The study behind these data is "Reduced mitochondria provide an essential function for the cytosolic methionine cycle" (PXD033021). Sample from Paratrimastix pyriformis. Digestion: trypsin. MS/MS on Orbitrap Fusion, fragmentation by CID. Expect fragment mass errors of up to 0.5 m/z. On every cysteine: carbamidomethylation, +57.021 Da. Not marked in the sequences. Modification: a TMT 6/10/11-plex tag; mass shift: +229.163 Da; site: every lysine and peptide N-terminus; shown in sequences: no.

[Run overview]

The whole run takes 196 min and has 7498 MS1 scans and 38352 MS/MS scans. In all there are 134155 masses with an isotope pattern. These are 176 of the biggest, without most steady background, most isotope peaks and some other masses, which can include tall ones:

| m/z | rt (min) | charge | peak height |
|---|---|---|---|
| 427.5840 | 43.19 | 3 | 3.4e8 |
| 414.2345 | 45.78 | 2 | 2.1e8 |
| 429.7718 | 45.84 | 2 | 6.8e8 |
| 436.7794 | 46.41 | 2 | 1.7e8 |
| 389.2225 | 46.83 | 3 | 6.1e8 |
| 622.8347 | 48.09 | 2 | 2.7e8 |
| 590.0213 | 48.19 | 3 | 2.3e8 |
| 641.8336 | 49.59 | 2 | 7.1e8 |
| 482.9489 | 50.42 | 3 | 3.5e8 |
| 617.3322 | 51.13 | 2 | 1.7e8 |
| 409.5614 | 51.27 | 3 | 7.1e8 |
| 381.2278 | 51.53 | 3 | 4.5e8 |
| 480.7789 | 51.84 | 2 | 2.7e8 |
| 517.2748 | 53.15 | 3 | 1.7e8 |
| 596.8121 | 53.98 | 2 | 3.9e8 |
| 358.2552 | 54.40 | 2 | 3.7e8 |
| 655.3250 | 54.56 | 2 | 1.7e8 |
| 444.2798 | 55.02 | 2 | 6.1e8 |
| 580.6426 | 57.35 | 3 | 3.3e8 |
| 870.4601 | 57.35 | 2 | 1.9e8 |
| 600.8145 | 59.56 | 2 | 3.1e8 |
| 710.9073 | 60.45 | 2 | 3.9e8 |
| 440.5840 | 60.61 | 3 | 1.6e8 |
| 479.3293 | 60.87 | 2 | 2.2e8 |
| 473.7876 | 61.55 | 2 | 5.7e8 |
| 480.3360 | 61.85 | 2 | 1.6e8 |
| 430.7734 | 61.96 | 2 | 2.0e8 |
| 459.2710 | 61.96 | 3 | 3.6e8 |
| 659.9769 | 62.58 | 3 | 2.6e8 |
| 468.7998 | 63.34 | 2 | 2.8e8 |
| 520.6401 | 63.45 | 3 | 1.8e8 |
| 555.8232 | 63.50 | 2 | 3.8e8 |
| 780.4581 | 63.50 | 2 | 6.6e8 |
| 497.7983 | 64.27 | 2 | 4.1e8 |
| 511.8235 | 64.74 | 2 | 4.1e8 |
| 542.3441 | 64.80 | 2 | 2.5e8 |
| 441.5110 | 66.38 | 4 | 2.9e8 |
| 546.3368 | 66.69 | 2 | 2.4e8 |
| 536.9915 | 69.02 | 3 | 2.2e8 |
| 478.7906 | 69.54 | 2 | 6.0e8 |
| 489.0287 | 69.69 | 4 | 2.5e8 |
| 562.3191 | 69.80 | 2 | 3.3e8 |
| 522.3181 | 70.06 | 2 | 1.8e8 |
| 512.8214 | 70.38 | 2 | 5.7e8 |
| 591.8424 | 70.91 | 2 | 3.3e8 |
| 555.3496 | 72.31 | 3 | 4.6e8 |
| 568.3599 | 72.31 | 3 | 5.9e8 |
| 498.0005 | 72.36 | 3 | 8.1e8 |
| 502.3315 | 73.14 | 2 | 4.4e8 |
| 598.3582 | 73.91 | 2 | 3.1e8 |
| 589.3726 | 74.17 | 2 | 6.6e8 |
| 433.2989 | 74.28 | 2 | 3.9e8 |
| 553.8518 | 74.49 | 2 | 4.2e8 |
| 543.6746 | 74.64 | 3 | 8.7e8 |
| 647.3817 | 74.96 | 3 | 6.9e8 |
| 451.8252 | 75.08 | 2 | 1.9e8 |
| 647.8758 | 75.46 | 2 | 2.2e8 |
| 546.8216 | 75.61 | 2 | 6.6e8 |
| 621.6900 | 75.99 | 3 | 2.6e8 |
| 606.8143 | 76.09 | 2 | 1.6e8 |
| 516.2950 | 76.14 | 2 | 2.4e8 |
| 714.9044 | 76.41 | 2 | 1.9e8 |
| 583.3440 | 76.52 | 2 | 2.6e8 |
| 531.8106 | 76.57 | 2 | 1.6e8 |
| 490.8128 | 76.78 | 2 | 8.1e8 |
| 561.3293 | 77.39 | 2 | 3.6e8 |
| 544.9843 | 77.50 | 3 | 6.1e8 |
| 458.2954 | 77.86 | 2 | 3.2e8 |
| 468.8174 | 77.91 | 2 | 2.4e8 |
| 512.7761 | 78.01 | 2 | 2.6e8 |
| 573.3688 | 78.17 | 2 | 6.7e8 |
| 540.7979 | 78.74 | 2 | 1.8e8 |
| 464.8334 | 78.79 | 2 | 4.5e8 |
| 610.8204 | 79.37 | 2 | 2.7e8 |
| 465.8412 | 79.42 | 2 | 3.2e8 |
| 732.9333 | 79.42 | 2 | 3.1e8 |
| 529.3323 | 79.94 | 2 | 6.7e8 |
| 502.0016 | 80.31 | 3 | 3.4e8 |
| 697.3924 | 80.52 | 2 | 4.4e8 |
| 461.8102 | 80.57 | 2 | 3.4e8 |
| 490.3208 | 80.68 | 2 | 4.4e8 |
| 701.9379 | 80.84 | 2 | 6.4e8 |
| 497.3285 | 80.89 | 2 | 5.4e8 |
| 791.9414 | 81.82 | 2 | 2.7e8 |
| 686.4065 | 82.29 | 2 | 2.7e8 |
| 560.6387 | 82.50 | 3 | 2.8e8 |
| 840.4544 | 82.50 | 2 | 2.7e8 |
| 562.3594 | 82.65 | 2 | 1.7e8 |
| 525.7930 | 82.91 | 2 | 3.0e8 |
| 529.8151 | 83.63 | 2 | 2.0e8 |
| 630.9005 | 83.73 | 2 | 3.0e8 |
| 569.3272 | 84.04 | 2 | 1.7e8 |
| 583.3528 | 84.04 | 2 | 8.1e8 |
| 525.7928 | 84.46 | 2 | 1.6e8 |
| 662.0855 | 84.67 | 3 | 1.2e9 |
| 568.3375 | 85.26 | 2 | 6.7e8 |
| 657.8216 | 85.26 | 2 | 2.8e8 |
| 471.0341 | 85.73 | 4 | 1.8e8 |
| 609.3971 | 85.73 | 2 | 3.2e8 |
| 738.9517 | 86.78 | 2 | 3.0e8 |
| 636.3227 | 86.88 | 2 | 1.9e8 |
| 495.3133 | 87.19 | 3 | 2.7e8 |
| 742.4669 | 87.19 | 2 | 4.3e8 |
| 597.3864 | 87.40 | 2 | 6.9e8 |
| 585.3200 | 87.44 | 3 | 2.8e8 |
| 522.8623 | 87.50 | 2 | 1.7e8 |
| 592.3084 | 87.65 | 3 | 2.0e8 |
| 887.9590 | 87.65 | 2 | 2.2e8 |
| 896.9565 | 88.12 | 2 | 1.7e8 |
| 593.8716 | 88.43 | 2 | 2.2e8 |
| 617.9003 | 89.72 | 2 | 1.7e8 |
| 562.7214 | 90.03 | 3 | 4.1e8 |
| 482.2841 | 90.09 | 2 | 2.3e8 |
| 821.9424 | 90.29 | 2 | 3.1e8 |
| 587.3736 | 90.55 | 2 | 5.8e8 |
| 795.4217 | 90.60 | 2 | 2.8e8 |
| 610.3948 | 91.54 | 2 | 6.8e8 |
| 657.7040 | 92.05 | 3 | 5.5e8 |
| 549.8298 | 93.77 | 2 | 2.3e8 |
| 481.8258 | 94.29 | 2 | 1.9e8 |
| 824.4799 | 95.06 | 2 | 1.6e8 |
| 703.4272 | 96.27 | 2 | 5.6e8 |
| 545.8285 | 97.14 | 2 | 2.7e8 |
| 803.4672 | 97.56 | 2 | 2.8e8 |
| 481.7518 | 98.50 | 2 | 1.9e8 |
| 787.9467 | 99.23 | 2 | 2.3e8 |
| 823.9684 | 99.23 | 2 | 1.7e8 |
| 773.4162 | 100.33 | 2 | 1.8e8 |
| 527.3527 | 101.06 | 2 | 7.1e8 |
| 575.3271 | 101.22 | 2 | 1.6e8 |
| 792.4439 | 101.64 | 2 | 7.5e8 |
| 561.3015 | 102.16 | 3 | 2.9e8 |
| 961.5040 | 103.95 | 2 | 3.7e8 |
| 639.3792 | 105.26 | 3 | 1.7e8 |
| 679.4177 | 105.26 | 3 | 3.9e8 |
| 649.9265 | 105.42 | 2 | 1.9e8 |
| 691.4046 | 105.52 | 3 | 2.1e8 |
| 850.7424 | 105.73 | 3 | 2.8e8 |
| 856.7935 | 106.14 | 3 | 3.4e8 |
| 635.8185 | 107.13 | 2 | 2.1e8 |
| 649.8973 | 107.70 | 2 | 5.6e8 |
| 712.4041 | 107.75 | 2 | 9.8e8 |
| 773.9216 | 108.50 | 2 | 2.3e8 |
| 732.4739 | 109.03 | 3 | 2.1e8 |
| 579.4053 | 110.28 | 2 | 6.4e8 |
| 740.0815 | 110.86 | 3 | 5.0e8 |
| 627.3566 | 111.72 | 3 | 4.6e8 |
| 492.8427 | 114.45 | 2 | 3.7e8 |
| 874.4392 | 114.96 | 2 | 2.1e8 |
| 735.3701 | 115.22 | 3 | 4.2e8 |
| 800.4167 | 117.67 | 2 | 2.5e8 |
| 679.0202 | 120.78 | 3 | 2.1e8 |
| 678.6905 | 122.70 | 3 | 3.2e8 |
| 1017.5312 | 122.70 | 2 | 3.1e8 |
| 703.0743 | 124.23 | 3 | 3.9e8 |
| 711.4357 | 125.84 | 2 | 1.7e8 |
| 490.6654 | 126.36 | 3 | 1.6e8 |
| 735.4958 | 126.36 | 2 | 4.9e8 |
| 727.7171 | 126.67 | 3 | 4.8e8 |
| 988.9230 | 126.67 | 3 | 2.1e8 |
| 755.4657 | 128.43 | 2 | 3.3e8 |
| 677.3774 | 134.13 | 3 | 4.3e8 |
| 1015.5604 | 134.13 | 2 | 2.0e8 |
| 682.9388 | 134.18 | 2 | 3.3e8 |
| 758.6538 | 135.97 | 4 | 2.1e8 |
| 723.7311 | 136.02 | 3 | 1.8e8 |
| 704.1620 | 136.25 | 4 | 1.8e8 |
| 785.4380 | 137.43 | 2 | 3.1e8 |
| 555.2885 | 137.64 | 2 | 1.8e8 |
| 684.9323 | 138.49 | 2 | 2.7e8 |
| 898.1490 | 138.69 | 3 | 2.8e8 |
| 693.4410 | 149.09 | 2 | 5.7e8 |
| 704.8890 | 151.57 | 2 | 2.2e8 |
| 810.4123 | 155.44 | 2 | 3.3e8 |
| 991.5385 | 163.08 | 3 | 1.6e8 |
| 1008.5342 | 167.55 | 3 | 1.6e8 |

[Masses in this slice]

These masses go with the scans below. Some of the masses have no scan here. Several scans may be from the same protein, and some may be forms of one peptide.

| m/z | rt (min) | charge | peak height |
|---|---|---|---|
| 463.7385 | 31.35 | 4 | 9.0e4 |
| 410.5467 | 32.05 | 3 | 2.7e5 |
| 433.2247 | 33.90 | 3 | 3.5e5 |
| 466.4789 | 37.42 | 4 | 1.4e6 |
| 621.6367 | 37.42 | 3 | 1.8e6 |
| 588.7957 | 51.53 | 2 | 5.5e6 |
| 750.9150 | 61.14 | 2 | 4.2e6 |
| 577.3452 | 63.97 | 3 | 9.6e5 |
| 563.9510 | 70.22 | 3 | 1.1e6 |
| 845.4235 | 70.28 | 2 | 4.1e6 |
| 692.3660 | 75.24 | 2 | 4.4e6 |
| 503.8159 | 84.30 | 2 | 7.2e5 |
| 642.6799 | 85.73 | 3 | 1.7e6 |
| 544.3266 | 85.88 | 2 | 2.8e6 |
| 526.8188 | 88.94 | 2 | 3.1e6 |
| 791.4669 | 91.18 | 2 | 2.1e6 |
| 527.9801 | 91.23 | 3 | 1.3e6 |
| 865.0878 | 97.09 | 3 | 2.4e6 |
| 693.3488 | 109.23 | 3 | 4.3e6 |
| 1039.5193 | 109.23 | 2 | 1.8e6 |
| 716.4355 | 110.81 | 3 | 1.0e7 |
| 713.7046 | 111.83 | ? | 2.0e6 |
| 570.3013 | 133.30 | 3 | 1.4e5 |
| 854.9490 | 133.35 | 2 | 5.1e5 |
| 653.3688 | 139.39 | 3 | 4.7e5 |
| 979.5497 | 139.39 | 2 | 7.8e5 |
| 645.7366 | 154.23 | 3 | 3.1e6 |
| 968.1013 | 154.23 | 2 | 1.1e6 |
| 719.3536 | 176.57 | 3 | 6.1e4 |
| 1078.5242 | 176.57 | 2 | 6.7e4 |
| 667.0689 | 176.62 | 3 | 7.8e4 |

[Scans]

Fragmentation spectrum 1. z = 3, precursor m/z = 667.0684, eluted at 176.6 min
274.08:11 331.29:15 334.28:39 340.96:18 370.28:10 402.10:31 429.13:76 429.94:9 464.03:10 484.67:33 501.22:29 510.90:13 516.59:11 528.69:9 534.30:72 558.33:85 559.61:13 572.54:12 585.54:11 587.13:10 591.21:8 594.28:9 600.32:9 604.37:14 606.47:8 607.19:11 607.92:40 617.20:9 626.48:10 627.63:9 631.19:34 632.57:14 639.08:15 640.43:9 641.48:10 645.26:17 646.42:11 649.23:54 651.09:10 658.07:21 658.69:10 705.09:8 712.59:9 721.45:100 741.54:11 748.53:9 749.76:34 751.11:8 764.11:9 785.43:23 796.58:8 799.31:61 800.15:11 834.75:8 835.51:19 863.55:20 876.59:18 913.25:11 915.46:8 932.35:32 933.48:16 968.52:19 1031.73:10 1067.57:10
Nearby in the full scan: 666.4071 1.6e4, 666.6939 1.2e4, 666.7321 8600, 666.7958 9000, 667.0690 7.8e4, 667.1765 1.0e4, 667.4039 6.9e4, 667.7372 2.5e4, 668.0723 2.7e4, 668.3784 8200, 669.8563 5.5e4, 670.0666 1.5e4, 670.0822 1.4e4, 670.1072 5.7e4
Best match: QGVLIDLVFNLGVAGVR (0.99)
Assignments: y(2) (274.08), y(3) (331.29), y(4) (402.10), y(5) (501.22), y(10)(2+) (516.59), b(8)(2+) (534.30), y(6) (558.33), b(9)(2+) (607.92), b(11)(2+) (721.45), b(12)(2+) (749.76), y(8) (785.43), b(13)(2+) (799.31), b(15)(2+) (863.55), b(16)(2+) (913.25), y(9) (932.35), y(9) iso1 (933.48), b(7) (968.52), b(8) (1067.57)

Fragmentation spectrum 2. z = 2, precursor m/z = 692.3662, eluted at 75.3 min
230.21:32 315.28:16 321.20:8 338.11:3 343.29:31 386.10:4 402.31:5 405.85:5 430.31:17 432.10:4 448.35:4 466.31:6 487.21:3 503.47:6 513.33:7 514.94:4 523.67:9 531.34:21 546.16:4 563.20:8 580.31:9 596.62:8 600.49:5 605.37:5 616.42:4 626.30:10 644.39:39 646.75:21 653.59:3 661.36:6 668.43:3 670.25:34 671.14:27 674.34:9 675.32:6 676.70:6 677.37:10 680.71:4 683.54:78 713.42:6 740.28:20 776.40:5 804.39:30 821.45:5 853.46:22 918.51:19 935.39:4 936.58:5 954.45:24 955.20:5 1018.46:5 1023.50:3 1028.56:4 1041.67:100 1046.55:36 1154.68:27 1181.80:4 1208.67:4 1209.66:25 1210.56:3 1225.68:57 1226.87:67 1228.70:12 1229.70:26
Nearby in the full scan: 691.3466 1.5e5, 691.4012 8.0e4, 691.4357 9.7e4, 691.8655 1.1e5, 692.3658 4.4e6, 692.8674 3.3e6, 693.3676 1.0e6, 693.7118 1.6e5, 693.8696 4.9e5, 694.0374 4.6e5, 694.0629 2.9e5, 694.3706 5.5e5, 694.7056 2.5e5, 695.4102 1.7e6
Best match: LSTLCNQYR (0.99)
Assignments: a(1) (315.28), y(2)-NH3 (321.20), y(2) (338.11), b(1) (343.29), a(2) (402.31), b(2) (430.31), y(3) (466.31), a(3) (503.47), b(3)-H2O (513.33), b(3) (531.34), y(4)-NH3 (563.20), y(4) (580.31), a(4) (616.42), b(4) (644.39), precursor-H2O(2+) (683.54), y(5) (740.28), b(5) (804.39), y(6) (853.46), b(6) (918.51), y(7)-H2O (936.58), y(7) (954.45), y(8)-H2O (1023.50), b(7)-H2O (1028.56), y(8) (1041.67), b(7) (1046.55), b(8) (1209.66), b(8) iso1 (1210.56)

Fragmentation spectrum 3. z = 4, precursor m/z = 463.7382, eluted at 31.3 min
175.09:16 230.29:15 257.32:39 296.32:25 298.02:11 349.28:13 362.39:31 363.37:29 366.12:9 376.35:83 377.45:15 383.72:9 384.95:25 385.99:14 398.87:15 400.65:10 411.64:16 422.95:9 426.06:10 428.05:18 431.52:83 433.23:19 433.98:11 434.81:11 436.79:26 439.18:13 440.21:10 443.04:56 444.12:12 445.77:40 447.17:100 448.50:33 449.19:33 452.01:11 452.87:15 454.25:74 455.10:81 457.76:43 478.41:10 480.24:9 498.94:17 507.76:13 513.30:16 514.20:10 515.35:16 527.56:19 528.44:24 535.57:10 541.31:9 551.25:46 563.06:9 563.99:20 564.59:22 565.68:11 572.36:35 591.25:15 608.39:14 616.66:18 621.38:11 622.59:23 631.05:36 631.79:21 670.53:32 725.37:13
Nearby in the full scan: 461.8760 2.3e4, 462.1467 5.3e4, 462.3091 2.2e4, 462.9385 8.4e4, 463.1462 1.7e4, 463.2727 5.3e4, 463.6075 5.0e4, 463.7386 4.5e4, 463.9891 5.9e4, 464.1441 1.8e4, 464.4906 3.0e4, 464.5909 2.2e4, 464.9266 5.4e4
Best match: SHHCAAYAPDHK (0.99)
Assignments: y(2)(2+) (257.32), b(3)(2+) (296.32), y(1) (376.35), y(1) iso1 (377.45), b(6)(2+) (447.17), b(2) (454.25), y(6)(2+) (480.24), y(2) (513.30), y(8)(2+) (551.25), b(8)(2+) (564.59), b(3) (591.25), b(10)(2+) (670.53), y(4) (725.37)

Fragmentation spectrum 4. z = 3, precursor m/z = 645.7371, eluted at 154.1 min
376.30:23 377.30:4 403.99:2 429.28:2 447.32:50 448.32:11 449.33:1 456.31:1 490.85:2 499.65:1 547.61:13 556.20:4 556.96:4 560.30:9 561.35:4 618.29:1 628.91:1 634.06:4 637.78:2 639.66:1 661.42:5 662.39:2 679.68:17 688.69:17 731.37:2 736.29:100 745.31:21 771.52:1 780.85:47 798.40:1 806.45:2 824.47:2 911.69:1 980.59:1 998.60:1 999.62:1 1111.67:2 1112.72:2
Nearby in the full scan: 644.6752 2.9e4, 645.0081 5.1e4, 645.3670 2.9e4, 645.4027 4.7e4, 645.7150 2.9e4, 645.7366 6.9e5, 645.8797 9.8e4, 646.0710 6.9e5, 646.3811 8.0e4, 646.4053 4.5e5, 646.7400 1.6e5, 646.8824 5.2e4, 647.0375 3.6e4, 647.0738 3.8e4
Best match: IVLQDLSLYTLAK (0.99)
Assignments: y(1) (376.30), y(1) iso1 (377.30), y(2)-H2O (429.28), y(2) (447.32), y(2) iso1 (448.32), b(7)-H2O(2+) (490.85), b(8)-H2O(2+) (547.61), b(8)(2+) (556.20), y(3) (560.30), y(3) iso1 (561.35), y(4) (661.42), y(4) iso1 (662.39), b(10)-H2O(2+) (679.68), b(10)(2+) (688.69), b(11)-H2O(2+) (736.29), b(11)(2+) (745.31), b(12)(2+) (780.85), y(5) (824.47), b(7) (998.60), b(8) (1111.67)

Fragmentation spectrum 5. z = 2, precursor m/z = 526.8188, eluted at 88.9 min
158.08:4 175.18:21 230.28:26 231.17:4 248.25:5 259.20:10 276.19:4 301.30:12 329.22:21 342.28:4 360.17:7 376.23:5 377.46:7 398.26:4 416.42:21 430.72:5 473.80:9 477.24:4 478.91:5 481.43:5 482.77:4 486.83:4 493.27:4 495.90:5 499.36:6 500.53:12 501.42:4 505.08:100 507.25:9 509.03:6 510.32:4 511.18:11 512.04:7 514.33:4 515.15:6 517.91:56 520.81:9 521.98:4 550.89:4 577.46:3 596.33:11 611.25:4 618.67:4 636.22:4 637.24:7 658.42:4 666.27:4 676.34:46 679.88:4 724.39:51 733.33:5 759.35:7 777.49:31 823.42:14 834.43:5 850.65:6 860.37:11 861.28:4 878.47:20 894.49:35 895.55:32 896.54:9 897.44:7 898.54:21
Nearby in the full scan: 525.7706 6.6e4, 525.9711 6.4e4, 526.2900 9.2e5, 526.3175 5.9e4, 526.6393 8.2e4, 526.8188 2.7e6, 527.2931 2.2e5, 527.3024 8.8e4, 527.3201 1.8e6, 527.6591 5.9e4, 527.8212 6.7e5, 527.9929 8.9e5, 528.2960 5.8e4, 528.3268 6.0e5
Best match: VSLFTTR (0.75)
Assignments: y(1)-NH3 (158.08), y(1) (175.18), y(2)-NH3 (259.20), y(2) (276.19), a(1) (301.30), b(1) (329.22), y(3)-NH3 (360.17), b(2)-H2O (398.26), b(2) (416.42), y(4)-NH3 (507.25), b(3)-H2O (511.18), precursor-H2O(2+) (517.91), y(5) (637.24), b(4)-H2O (658.42), b(4) (676.34), y(6) (724.39), b(5) (777.49), b(6)-H2O (860.37), b(6)-H2O iso1 (861.28), b(6) (878.47)

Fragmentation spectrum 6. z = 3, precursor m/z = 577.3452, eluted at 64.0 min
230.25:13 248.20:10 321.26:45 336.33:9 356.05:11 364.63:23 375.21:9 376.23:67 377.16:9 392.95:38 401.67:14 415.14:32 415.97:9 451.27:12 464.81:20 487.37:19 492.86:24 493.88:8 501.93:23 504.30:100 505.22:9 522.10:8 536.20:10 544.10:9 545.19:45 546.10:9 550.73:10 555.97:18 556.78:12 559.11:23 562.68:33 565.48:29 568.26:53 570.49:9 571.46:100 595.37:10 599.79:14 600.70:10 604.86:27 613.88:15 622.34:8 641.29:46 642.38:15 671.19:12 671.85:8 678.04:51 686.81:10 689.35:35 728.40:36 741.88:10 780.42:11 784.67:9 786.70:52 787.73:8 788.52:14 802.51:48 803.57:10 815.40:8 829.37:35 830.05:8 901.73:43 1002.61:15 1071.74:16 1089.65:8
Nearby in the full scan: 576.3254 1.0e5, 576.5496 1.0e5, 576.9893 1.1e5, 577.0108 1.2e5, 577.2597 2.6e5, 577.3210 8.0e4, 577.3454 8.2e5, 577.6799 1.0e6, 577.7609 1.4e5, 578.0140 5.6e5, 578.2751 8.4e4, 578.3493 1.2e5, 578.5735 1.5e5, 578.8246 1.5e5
Best match: TVASTLVTSHQK (0.99)
Assignments: y(3)(2+) (321.26), y(1) (376.23), y(1) iso1 (377.16), b(6)-H2O(2+) (392.95), b(6)(2+) (401.67), y(5)(2+) (415.14), b(7)(2+) (451.27), y(6)(2+) (464.81), b(8)-H2O(2+) (492.86), b(8)(2+) (501.93), y(2) (504.30), y(2) iso1 (505.22), b(9)(2+) (545.19), precursor-H2O(3+) (571.46), b(10)-H2O(2+) (604.86), b(10)(2+) (613.88), y(3) (641.29), y(3) iso1 (642.38), b(11)(2+) (678.04), b(5) (689.35), y(4) (728.40), b(6) (802.51), b(6) iso1 (803.57), y(5) (829.37), b(8) (1002.61), b(9) (1089.65)

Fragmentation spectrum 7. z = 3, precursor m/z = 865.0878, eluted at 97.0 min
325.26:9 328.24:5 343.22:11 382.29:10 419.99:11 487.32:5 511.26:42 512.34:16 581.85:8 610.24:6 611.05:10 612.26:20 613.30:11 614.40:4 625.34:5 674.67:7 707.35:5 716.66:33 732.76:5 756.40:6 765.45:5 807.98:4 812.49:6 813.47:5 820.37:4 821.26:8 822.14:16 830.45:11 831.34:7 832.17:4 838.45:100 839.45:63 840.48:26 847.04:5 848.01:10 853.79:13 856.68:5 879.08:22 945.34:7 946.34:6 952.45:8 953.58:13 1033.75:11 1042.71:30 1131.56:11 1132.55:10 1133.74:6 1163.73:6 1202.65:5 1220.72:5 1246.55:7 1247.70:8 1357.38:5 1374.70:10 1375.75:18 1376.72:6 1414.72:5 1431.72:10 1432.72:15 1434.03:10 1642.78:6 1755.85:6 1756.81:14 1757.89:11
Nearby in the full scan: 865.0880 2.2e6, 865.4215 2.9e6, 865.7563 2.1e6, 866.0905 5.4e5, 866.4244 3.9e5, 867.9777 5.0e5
Best match: WATNGADGEDQGPLNPETPAPAR (0.99)
Assignments: y(3)-H2O (325.26), y(3) (343.22), y(8)(2+) (419.99), b(2) (487.32), y(5) (511.26), y(5) iso1 (512.34), y(11)(2+) (581.85), y(12)(2+) (610.24), y(6) (612.26), b(12)-H2O(2+) (707.35), b(12)(2+) (716.66), y(8)-H2O (820.37), b(6) (830.45), b(6) iso1 (831.34), y(8) (838.45), y(8) iso1 (839.45), b(7) (945.34), y(9) (952.45), b(9) (1131.56), y(12)-NH3 (1202.65), b(10) (1246.55), b(11) (1374.70), b(12) (1431.72), b(15) (1755.85)

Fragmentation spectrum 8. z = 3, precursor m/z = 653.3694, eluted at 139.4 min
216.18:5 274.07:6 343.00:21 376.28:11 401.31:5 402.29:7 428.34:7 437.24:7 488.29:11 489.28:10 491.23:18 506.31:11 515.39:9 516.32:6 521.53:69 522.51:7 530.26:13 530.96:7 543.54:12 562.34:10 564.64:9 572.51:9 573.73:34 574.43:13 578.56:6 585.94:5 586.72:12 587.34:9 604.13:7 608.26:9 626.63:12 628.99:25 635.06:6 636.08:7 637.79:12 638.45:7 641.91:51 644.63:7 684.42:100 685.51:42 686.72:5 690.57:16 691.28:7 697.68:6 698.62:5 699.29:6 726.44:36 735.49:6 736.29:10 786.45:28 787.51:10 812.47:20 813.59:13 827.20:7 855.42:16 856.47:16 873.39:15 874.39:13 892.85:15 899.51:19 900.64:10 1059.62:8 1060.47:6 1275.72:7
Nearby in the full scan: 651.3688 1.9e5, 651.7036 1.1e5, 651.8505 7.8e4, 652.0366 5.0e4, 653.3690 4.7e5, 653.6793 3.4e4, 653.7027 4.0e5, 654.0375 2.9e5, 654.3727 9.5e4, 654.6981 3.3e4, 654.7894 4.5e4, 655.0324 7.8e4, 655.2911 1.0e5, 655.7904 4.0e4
Best match: NLDTLSWSQPVSLLR (0.99)
Assignments: y(6)(2+) (343.00), y(3) (401.31), b(6)(2+) (437.24), y(4) (488.29), b(7)-H2O(2+) (521.53), b(7)(2+) (530.26), y(9)(2+) (543.54), b(8)(2+) (573.73), y(10)(2+) (586.72), y(5) (587.34), b(9)-H2O(2+) (628.99), b(9)(2+) (637.79), y(6) (684.42), y(6) iso1 (685.51), b(11)(2+) (736.29), b(5) (786.45), b(5) iso1 (787.51), y(7) (812.47), y(7) iso1 (813.59), b(6)-H2O (855.42), b(6) (873.39), b(14)(2+) (892.85), y(8) (899.51), y(8) iso1 (900.64), b(7) (1059.62), b(7) iso1 (1060.47)

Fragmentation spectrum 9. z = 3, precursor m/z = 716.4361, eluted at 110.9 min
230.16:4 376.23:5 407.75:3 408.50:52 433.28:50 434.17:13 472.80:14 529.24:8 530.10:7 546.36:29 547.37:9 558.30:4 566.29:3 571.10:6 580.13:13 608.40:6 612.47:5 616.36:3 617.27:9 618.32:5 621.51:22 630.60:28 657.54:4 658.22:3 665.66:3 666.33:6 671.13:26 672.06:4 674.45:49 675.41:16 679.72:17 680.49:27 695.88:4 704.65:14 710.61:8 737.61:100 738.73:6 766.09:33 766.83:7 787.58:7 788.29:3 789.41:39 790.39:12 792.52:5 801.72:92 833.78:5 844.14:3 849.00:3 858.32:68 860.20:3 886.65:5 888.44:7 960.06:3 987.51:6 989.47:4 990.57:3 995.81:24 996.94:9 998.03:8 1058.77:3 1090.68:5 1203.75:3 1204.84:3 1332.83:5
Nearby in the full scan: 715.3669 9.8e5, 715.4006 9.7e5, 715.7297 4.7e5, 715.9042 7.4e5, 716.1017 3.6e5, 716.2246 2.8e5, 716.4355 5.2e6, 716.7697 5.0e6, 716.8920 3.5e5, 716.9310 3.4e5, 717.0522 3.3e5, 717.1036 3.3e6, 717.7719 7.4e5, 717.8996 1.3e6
Best match: LKDELTTVDGALGK (0.99)
Assignments: y(1) (376.23), b(3)(2+) (408.50), y(2) (433.28), y(2) iso1 (434.17), b(4)(2+) (472.80), b(5)(2+) or y(3)-NH3 (529.24), y(3) (546.36), y(3) iso1 (547.37), b(6)(2+) (580.13), y(4) (617.27), b(7)-H2O(2+) (621.51), b(7)(2+) (630.60), b(8)-H2O(2+) (671.13), y(5) (674.45), y(5) iso1 (675.41), b(8)(2+) (679.72), b(9)(2+) (737.61), b(10)(2+) (766.09), a(3) (787.58), y(6) (789.41), y(6) iso1 (790.39), b(11)-H2O(2+) (792.52), b(11)(2+) (801.72), b(12)-H2O(2+) (849.00), b(12)(2+) (858.32), b(13)(2+) (886.65), y(7) (888.44), y(8) (989.47), y(8) iso1 (990.57), y(9) (1090.68), y(10) (1203.75), y(11) (1332.83)

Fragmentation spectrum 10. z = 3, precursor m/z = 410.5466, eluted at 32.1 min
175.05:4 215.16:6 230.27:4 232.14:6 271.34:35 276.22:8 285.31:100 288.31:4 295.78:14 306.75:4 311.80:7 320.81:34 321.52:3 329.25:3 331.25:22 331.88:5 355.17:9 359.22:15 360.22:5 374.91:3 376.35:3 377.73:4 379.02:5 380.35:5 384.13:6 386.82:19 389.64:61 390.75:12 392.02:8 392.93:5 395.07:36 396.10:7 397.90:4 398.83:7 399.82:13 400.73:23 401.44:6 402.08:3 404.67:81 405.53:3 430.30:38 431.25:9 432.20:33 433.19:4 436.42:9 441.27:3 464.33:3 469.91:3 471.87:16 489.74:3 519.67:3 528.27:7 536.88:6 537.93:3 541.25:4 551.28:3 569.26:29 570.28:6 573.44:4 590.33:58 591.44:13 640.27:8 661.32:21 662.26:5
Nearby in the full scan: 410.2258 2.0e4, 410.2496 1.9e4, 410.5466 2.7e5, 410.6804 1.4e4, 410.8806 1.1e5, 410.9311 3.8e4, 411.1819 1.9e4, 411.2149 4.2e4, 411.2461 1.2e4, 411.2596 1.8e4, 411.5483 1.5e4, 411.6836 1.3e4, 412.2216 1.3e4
Best match: SDHACAAIR (0.99)
Assignments: y(1) (175.05), b(3)(2+) (285.31), y(5)(2+) (295.78), b(4)(2+) (320.81), y(6)(2+) (331.25), y(3) (359.22), y(3) iso1 (360.22), y(7)(2+) (399.82), b(5)(2+) (400.73), precursor-H2O(3+) (404.67), y(4) (430.30), y(4) iso1 (431.25), b(2) (432.20), b(2) iso1 (433.19), b(6)(2+) (436.42), b(7)(2+) (471.87), b(8)(2+) (528.27), a(3) (541.25), b(3)-H2O (551.28), b(3) (569.26), b(3) iso1 (570.28), y(5) (590.33), y(5) iso1 (591.44), b(4) (640.27), y(6) (661.32), y(6) iso1 (662.26)

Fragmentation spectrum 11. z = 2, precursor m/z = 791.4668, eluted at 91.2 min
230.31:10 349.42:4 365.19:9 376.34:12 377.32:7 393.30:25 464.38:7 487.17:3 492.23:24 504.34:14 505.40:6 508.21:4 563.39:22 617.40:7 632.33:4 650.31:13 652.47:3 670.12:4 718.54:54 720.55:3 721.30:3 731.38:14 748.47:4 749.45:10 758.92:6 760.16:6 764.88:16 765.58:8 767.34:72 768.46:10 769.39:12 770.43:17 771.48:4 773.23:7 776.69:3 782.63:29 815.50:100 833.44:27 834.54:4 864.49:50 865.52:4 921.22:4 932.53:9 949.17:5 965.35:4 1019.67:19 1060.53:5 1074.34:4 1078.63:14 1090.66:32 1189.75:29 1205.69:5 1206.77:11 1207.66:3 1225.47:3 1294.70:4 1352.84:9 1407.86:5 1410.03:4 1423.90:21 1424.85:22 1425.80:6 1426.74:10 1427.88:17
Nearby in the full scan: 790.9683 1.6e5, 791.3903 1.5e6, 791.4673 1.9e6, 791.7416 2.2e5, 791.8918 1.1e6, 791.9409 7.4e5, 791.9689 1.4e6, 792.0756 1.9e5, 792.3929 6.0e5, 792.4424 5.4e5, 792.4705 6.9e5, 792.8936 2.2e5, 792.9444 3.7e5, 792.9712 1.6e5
Best match: YVASVDTLQK (0.99)
Assignments: a(1) (365.19), y(1) (376.34), b(1) (393.30), a(2) (464.38), b(2) (492.23), y(2) (504.34), y(2) iso1 (505.40), b(3) (563.39), y(3) (617.40), b(4)-H2O (632.33), b(4) (650.31), y(4) (718.54), b(5)-H2O (731.38), b(5) (749.45), precursor-H2O(2+) (782.63), y(5)-H2O (815.50), y(5) (833.44), y(5) iso1 (834.54), b(6) (864.49), b(6) iso1 (865.52), y(6) (932.53), y(7) (1019.67), b(8)-H2O (1060.53), b(8) (1078.63), y(8) (1090.66), y(9) (1189.75), b(9) (1206.77), b(9) iso1 (1207.66)

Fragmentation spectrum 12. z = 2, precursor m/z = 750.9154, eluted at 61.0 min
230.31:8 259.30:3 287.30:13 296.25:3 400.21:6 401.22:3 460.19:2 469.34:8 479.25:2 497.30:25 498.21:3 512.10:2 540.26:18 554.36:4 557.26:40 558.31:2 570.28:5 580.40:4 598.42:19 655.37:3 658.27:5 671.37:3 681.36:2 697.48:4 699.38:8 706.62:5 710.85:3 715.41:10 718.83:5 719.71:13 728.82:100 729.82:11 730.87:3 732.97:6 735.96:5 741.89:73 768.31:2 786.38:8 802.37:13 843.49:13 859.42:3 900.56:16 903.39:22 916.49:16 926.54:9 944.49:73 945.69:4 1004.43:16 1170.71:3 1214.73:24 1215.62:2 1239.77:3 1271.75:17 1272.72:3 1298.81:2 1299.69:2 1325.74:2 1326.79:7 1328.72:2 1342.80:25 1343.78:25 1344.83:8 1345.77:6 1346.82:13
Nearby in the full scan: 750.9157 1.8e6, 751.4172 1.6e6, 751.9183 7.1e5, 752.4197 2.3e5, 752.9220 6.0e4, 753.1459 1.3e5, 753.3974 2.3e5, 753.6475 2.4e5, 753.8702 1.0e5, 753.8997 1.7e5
Best match: GPLTTSGTPPTSR (0.99)
Assignments: a(1) (259.30), b(1) (287.30), y(4) (460.19), a(3) (469.34), b(3)-H2O (479.25), b(3) (497.30), b(3) iso1 (498.21), y(5)-NH3 (540.26), y(5) (557.26), y(5) iso1 (558.31), a(4) (570.28), b(4)-H2O (580.40), b(4) (598.42), y(6) (658.27), a(5) (671.37), b(5)-H2O (681.36), y(7)-H2O (697.48), b(5) (699.38), y(7) (715.41), precursor-H2O(2+) (741.89), b(6) (786.38), y(8) (802.37), b(7) (843.49), y(9) (903.39), a(8) (916.49), b(8)-H2O (926.54), b(8) (944.49), y(10) (1004.43), y(12) (1214.73), y(12) iso1 (1215.62), b(11) (1239.77), b(12) (1326.79)

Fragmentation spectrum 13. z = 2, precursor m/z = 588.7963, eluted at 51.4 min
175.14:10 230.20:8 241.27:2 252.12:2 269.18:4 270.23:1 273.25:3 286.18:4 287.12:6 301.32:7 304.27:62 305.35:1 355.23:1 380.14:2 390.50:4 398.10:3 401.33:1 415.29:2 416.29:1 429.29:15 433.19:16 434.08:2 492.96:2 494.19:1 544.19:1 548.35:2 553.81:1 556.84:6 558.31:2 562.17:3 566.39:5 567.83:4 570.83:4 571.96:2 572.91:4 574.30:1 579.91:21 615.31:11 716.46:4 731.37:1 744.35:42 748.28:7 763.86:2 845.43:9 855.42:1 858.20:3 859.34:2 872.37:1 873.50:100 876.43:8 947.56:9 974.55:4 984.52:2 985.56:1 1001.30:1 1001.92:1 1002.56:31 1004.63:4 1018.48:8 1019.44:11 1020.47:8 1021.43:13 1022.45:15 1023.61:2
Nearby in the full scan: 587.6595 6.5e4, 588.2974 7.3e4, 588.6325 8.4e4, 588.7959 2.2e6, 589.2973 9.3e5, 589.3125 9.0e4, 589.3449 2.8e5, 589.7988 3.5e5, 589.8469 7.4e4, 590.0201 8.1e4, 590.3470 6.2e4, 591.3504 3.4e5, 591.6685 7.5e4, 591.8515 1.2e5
Best match: AQWEEER (0.99)
Assignments: y(1) (175.14), a(1) (273.25), y(2)-H2O (286.18), y(2)-NH3 (287.12), b(1) (301.32), y(2) (304.27), b(2) (429.29), y(3) (433.19), y(3) iso1 (434.08), y(4) (562.17), precursor-H2O(2+) (579.91), b(3) (615.31), a(4) (716.46), b(4) (744.35), y(5) (748.28), a(5) (845.43), b(5) (873.50), y(6) (876.43), a(6) (974.55), b(6) (1002.56)

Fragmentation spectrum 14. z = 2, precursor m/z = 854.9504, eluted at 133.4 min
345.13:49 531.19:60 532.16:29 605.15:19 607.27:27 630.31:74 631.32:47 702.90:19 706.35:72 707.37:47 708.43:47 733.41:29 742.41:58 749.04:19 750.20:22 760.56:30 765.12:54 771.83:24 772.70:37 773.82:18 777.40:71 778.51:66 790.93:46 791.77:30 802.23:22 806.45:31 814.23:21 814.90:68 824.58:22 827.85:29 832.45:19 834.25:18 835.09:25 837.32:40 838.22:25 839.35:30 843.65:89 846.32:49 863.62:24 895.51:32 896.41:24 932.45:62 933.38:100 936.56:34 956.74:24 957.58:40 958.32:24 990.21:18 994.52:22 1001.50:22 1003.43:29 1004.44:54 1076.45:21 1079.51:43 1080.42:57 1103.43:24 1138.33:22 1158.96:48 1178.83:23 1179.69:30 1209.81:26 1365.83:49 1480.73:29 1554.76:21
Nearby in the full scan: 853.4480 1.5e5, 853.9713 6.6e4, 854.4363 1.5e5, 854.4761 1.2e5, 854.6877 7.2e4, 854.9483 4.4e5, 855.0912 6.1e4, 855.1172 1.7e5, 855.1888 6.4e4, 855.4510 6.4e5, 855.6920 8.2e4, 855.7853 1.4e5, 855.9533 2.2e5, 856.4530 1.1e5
Best match: DWVFPEVPYATR (0.90)
Assignments: b(1) (345.13), b(2) (531.19), y(5) (607.27), b(3) (630.31), y(6) (706.35), b(4) (777.40), y(8) (932.45), b(6) (1003.43), y(9) (1079.51)

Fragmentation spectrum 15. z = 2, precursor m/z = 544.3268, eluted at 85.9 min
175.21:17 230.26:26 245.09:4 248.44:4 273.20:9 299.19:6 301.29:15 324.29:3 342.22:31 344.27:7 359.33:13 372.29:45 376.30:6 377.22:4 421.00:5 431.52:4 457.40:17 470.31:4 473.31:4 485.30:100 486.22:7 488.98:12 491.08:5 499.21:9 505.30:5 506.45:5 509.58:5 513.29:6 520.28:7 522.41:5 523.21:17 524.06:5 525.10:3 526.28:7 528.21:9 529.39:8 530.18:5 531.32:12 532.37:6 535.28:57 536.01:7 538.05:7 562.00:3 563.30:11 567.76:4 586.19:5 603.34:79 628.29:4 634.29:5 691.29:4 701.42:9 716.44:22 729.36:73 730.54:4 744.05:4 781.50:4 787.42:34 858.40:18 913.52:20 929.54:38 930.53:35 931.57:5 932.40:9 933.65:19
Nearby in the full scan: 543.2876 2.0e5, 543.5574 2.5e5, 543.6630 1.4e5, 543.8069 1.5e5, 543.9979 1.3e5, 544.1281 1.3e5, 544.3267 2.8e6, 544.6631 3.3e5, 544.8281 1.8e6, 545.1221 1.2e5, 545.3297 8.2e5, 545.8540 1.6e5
Best match: AAIPFPSR (0.90)
Assignments: y(1) (175.21), y(2)-NH3 (245.09), a(1) (273.20), b(1) (301.29), y(3)-NH3 (342.22), a(2) (344.27), y(3) (359.33), b(2) (372.29), a(3) (457.40), b(3) (485.30), b(3) iso1 (486.22), precursor-H2O(2+) (535.28), y(5) (603.34), y(6) (716.44), b(5) (729.36), b(5) iso1 (730.54), y(7) (787.42), b(7) (913.52)

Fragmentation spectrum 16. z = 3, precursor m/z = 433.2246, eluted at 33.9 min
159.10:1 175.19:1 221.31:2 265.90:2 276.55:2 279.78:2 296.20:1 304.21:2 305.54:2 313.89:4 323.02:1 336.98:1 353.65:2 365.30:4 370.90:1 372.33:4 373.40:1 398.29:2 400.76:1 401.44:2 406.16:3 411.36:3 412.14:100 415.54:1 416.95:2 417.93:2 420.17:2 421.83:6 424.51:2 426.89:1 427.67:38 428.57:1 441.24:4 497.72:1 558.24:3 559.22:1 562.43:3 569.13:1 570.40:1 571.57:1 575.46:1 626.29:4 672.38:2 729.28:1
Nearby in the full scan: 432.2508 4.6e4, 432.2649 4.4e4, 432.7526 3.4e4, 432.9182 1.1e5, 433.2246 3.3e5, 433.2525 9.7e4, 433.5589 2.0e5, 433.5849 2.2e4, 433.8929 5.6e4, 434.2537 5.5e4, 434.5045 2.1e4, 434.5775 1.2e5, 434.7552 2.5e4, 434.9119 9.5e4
Best match: AAWNGQHER (0.99)
Assignments: y(3)(2+) (221.31), y(5)(2+) (313.89), b(5)(2+) (365.30), b(2) (372.33), b(2) iso1 (373.40), precursor-H2O(3+) (427.67), y(3) (441.24), b(3) (558.24), b(3) iso1 (559.22), b(8)(2+) (562.43), y(5) (626.29), b(4) (672.38)

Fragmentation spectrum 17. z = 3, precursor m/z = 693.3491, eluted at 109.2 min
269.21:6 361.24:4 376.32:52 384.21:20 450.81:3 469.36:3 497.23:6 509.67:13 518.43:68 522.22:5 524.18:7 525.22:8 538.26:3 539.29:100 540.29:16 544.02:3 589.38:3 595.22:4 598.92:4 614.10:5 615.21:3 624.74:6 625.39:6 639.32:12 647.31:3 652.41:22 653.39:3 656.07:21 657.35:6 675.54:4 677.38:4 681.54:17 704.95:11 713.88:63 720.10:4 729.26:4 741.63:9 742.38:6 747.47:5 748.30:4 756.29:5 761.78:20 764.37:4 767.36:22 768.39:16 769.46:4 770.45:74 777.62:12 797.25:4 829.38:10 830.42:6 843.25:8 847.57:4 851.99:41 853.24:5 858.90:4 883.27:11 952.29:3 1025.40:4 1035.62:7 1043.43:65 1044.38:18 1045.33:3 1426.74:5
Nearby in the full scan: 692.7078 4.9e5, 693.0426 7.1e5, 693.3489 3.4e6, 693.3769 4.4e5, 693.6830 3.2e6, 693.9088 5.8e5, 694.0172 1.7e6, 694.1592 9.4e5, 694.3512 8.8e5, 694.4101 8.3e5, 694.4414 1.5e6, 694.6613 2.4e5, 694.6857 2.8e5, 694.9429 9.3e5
Best match: YFVEDCPGNDLYK (0.99)
Assignments: y(1) (376.32), y(4)(2+) (384.21), y(7)-NH3(2+) or y(7)-H2O(2+) (509.67), y(7)(2+) (518.43), y(2) (539.29), y(8)-H2O(2+) (589.38), b(3) (639.32), y(3) (652.41), y(3) iso1 (653.39), y(9)(2+) or b(9)(2+) (656.07), b(10)-H2O(2+) (704.95), b(10)(2+) (713.88), y(4) (767.36), b(11)(2+) (770.45), y(12)(2+) or b(12)-H2O(2+) (843.25), b(12)(2+) (851.99), b(5) (883.27), b(6)-H2O (1025.40), y(7) (1035.62), b(6) (1043.43), b(6) iso1 (1044.38)

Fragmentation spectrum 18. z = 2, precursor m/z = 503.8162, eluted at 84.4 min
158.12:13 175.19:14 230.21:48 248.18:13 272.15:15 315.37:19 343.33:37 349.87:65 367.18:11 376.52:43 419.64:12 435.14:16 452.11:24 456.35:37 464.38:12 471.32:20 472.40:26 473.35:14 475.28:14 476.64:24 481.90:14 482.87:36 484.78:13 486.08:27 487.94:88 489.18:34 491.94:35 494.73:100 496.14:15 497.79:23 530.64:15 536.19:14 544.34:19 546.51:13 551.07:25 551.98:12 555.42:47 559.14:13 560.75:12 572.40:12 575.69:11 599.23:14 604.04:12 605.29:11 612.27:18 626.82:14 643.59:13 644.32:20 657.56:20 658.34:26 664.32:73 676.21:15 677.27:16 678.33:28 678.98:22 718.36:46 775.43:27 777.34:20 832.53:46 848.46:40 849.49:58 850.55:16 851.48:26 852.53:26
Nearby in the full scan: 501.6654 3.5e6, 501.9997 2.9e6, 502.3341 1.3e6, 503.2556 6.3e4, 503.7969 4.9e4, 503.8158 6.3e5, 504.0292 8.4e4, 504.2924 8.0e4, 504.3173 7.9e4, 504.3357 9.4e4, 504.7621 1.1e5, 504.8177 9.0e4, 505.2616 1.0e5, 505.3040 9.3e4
Best match: LLVYGGR (0.99)
Assignments: y(1)-NH3 (158.12), y(1) (175.19), y(3)-NH3 (272.15), b(1) (343.33), y(4)-NH3 (435.14), y(4) (452.11), b(2) (456.35), precursor-H2O(2+) (494.73), b(3) (555.42), y(6) (664.32), b(4) (718.36), b(5) (775.43), b(6) (832.53)

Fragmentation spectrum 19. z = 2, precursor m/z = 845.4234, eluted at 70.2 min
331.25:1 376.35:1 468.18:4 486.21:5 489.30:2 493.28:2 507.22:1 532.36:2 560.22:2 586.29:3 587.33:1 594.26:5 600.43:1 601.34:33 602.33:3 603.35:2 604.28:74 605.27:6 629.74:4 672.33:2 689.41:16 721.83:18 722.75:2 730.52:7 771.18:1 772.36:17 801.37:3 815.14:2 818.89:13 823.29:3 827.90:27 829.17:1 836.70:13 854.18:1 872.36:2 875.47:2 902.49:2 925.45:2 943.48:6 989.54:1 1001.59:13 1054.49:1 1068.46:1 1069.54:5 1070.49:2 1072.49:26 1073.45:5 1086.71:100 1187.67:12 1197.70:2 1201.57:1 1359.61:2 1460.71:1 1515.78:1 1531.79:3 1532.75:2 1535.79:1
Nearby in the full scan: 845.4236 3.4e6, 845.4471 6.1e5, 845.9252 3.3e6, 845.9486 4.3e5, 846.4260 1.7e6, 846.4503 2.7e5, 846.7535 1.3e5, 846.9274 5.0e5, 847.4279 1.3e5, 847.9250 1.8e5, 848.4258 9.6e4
Best match: TGTDPNGEPVFGNR (0.99)
Assignments: b(3) (489.30), b(4)-H2O (586.29), b(4)-H2O iso1 (587.33), y(11)(2+) (601.34), b(4) (604.28), b(4) iso1 (605.27), y(6) (689.41), y(7)-NH3 (801.37), precursor-H2O(2+) (836.70), b(7) (872.36), b(8) (1001.59), y(10)-NH3 (1069.54), y(10)-NH3 iso1 (1070.49), y(10) (1086.71), b(10) (1197.70), b(13) (1515.78)

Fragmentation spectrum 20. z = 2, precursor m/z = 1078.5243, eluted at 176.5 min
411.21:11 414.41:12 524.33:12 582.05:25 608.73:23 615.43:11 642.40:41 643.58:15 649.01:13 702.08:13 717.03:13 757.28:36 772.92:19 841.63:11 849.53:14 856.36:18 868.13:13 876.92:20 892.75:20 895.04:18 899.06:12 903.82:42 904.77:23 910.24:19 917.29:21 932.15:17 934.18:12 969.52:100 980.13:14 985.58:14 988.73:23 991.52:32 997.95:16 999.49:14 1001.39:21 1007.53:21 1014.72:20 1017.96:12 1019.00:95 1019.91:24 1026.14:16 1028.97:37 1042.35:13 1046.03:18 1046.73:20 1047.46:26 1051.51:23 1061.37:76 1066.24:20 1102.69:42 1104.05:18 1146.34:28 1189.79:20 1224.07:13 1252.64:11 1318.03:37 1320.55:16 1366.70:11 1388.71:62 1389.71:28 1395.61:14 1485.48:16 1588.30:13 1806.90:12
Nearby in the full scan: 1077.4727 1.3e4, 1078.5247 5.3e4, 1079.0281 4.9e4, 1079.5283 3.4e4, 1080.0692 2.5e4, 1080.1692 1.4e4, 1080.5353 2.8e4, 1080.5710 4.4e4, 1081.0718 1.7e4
Best match: WIIDPFTSGAASSDEMVT (0.99)
Assignments: b(3) (642.40), b(3) iso1 (643.58), b(4) (757.28), y(9) (910.24), b(6) (1001.39), b(7) (1102.69), b(8) (1189.79), b(11) (1388.71), b(11) iso1 (1389.71), b(15) (1806.90)

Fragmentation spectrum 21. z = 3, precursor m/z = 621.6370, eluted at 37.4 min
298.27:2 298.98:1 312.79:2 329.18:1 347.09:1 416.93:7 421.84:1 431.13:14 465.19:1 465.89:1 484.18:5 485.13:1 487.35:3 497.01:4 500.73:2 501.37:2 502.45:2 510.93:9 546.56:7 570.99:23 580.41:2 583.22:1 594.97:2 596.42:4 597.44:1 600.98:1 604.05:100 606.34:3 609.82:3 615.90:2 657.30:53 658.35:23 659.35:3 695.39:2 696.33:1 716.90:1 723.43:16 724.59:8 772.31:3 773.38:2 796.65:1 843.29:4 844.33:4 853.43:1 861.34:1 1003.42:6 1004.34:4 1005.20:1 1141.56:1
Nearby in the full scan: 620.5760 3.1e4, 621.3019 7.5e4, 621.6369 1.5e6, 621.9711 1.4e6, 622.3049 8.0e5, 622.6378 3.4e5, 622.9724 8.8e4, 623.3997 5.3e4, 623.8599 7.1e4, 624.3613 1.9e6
Best match: VGTHVHCADPGACPR (0.99)
Assignments: b(6)(2+) (431.13), b(3) (487.35), b(7)(2+) (510.93), b(8)(2+) (546.56), y(10)(2+) (570.99), b(9)-H2O(2+) (594.97), a(4) (596.42), b(9)(2+) (604.05), b(4)-H2O (606.34), precursor-H2O(3+) (615.90), y(6) (657.30), y(6) iso1 (658.35), a(5) (695.39), b(5) (723.43), b(5) iso1 (724.59), y(7) (772.31), y(8) (843.29), y(9) (1003.42), y(9) iso1 (1004.34)

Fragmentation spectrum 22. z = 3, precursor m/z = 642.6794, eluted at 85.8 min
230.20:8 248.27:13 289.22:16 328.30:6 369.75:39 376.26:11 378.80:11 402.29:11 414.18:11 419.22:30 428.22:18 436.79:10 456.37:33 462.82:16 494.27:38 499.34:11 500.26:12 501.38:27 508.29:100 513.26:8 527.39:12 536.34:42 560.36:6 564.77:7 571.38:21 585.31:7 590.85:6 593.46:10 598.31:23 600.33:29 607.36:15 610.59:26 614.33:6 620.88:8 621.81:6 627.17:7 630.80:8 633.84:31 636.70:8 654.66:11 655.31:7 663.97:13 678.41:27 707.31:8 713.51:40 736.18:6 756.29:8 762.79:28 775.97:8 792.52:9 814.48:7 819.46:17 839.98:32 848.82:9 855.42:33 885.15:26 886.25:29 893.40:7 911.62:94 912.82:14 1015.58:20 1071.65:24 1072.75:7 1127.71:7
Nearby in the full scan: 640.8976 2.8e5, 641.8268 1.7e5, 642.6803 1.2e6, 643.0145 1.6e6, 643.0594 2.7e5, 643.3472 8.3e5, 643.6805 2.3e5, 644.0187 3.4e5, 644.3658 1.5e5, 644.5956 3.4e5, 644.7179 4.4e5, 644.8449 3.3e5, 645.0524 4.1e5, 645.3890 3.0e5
Best match: HCGATVCPTLVVLGGR (0.99)
Assignments: y(3) (289.22), b(4)(2+) (328.30), b(5)(2+) (378.80), y(4) (402.29), b(6)(2+) (428.22), y(9)(2+) (456.37), a(2) (499.34), y(5) (501.38), b(7)(2+) (508.29), b(2) or y(10)-H2O(2+) (527.39), y(10)(2+) (536.34), b(9)-H2O(2+) (598.31), y(6) (600.33), b(9)(2+) (607.36), b(4) (655.31), b(10)(2+) (663.97), y(7) (713.51), b(5) (756.29), y(8) (814.48), b(13)(2+) (819.46), b(6) (855.42), y(9) (911.62), y(9) iso1 (912.82), b(7) (1015.58), y(10) (1071.65), y(10) iso1 (1072.75)

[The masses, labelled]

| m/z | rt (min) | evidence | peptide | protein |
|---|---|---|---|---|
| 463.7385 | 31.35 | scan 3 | SHHCAAYAPDHK | Uncharacterized protein (A0ABQ8UHE5) |
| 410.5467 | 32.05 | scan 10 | SDHACAAIR | Uncharacterized protein (A0ABQ8UHE5) |
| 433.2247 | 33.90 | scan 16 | AAWNGQHER | Uncharacterized protein (A0ABQ8UHE5) |
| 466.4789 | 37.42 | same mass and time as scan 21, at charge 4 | VGTHVHCADPGACPR | CUB domain-containing protein (A0ABQ8UVL7) |
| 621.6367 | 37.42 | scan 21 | VGTHVHCADPGACPR | CUB domain-containing protein (A0ABQ8UVL7) |
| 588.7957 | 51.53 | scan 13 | AQWEEER | Splicing factor Cactin (A0ABQ8UEU6) |
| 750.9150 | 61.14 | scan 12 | GPLTTSGTPPTSR | Uncharacterized protein (A0ABQ8UHE5) |
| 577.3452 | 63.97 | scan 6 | TVASTLVTSHQK | CUB domain-containing protein (A0ABQ8UVL7) |
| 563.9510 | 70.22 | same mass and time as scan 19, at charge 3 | TGTDPNGEPVFGNR | CUB domain-containing protein (A0ABQ8UVL7) |
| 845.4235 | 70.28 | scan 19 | TGTDPNGEPVFGNR | CUB domain-containing protein (A0ABQ8UVL7) |
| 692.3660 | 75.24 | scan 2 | LSTLCNQYR | Uncharacterized protein (A0ABQ8UHE5) |
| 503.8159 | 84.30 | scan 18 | LLVYGGR | Uncharacterized protein (A0ABQ8UHE5) |
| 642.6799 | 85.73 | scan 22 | HCGATVCPTLVVLGGR | Uncharacterized protein (A0ABQ8UHE5) |
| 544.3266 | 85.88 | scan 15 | AAIPFPSR | Uncharacterized protein (A0ABQ8UHE5) |
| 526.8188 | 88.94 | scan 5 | VSLFTTR (uncertain) | Uncharacterized protein (A0ABQ8UHE5), if the peptide is right |
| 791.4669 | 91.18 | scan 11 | YVASVDTLQK | Uncharacterized protein (A0ABQ8UHE5) |
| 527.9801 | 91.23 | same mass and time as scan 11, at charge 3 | YVASVDTLQK | Uncharacterized protein (A0ABQ8UHE5) |
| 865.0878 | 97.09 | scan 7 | WATNGADGEDQGPLNPETPAPAR | CUB domain-containing protein (A0ABQ8UVL7) |
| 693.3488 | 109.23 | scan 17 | YFVEDCPGNDLYK | Splicing factor Cactin (A0ABQ8UEU6) |
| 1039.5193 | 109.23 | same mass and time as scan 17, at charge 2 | YFVEDCPGNDLYK | Splicing factor Cactin (A0ABQ8UEU6) |
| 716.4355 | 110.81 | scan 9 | LKDELTTVDGALGK | Uncharacterized protein (A0ABQ8UHE5) |
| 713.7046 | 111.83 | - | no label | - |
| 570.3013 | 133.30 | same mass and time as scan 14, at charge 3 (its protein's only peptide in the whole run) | DWVFPEVPYATR | Trimethylguanosine synthase (A0ABQ8UBQ9) (rests on one peptide) |
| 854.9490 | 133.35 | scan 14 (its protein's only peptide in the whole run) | DWVFPEVPYATR | Trimethylguanosine synthase (A0ABQ8UBQ9) (rests on one peptide) |
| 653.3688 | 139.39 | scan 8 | NLDTLSWSQPVSLLR | Uncharacterized protein (A0ABQ8UHE5) |
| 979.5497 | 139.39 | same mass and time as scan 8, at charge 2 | NLDTLSWSQPVSLLR | Uncharacterized protein (A0ABQ8UHE5) |
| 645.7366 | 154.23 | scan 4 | IVLQDLSLYTLAK | Uncharacterized protein (A0ABQ8UHE5) |
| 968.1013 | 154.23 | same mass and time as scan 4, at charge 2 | IVLQDLSLYTLAK | Uncharacterized protein (A0ABQ8UHE5) |
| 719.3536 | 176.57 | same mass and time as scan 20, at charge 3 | WIIDPFTSGAASSDEMVT | CUB domain-containing protein (A0ABQ8UVL7) |
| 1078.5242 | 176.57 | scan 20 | WIIDPFTSGAASSDEMVT | CUB domain-containing protein (A0ABQ8UVL7) |
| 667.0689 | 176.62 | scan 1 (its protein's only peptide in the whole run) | QGVLIDLVFNLGVAGVR | Glycoside hydrolase family 24 (A0ABQ8UDF7) (rests on one peptide) |

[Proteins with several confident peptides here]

- Scans 2, 3, 4, 8, 9, 10, 11, 12, 15, 16, 18 and 22: 12 peptides of Uncharacterized protein (PAPYR_7772, A0ABQ8UHE5). These scans cover residues 293-300, 409-421, 561-573, 591-599, 638-649, 651-657, 691-699, 782-796, 809-824, 1029-1037, 1324-1333 and 1370-1383 of its 1526 residues. Scan 5 may belong here too.
- Scans 6, 7, 19, 20 and 21: 5 peptides of CUB domain-containing protein (PAPYR_1095, A0ABQ8UVL7). These scans cover residues 176-193, 377-390, 514-528, 712-734 and 808-819 of its 829 residues.
- Scans 13 and 17: 2 peptides of Splicing factor Cactin (PAPYR_9748, A0ABQ8UEU6). These scans cover residues 115-121 and 569-581 of its 633 residues.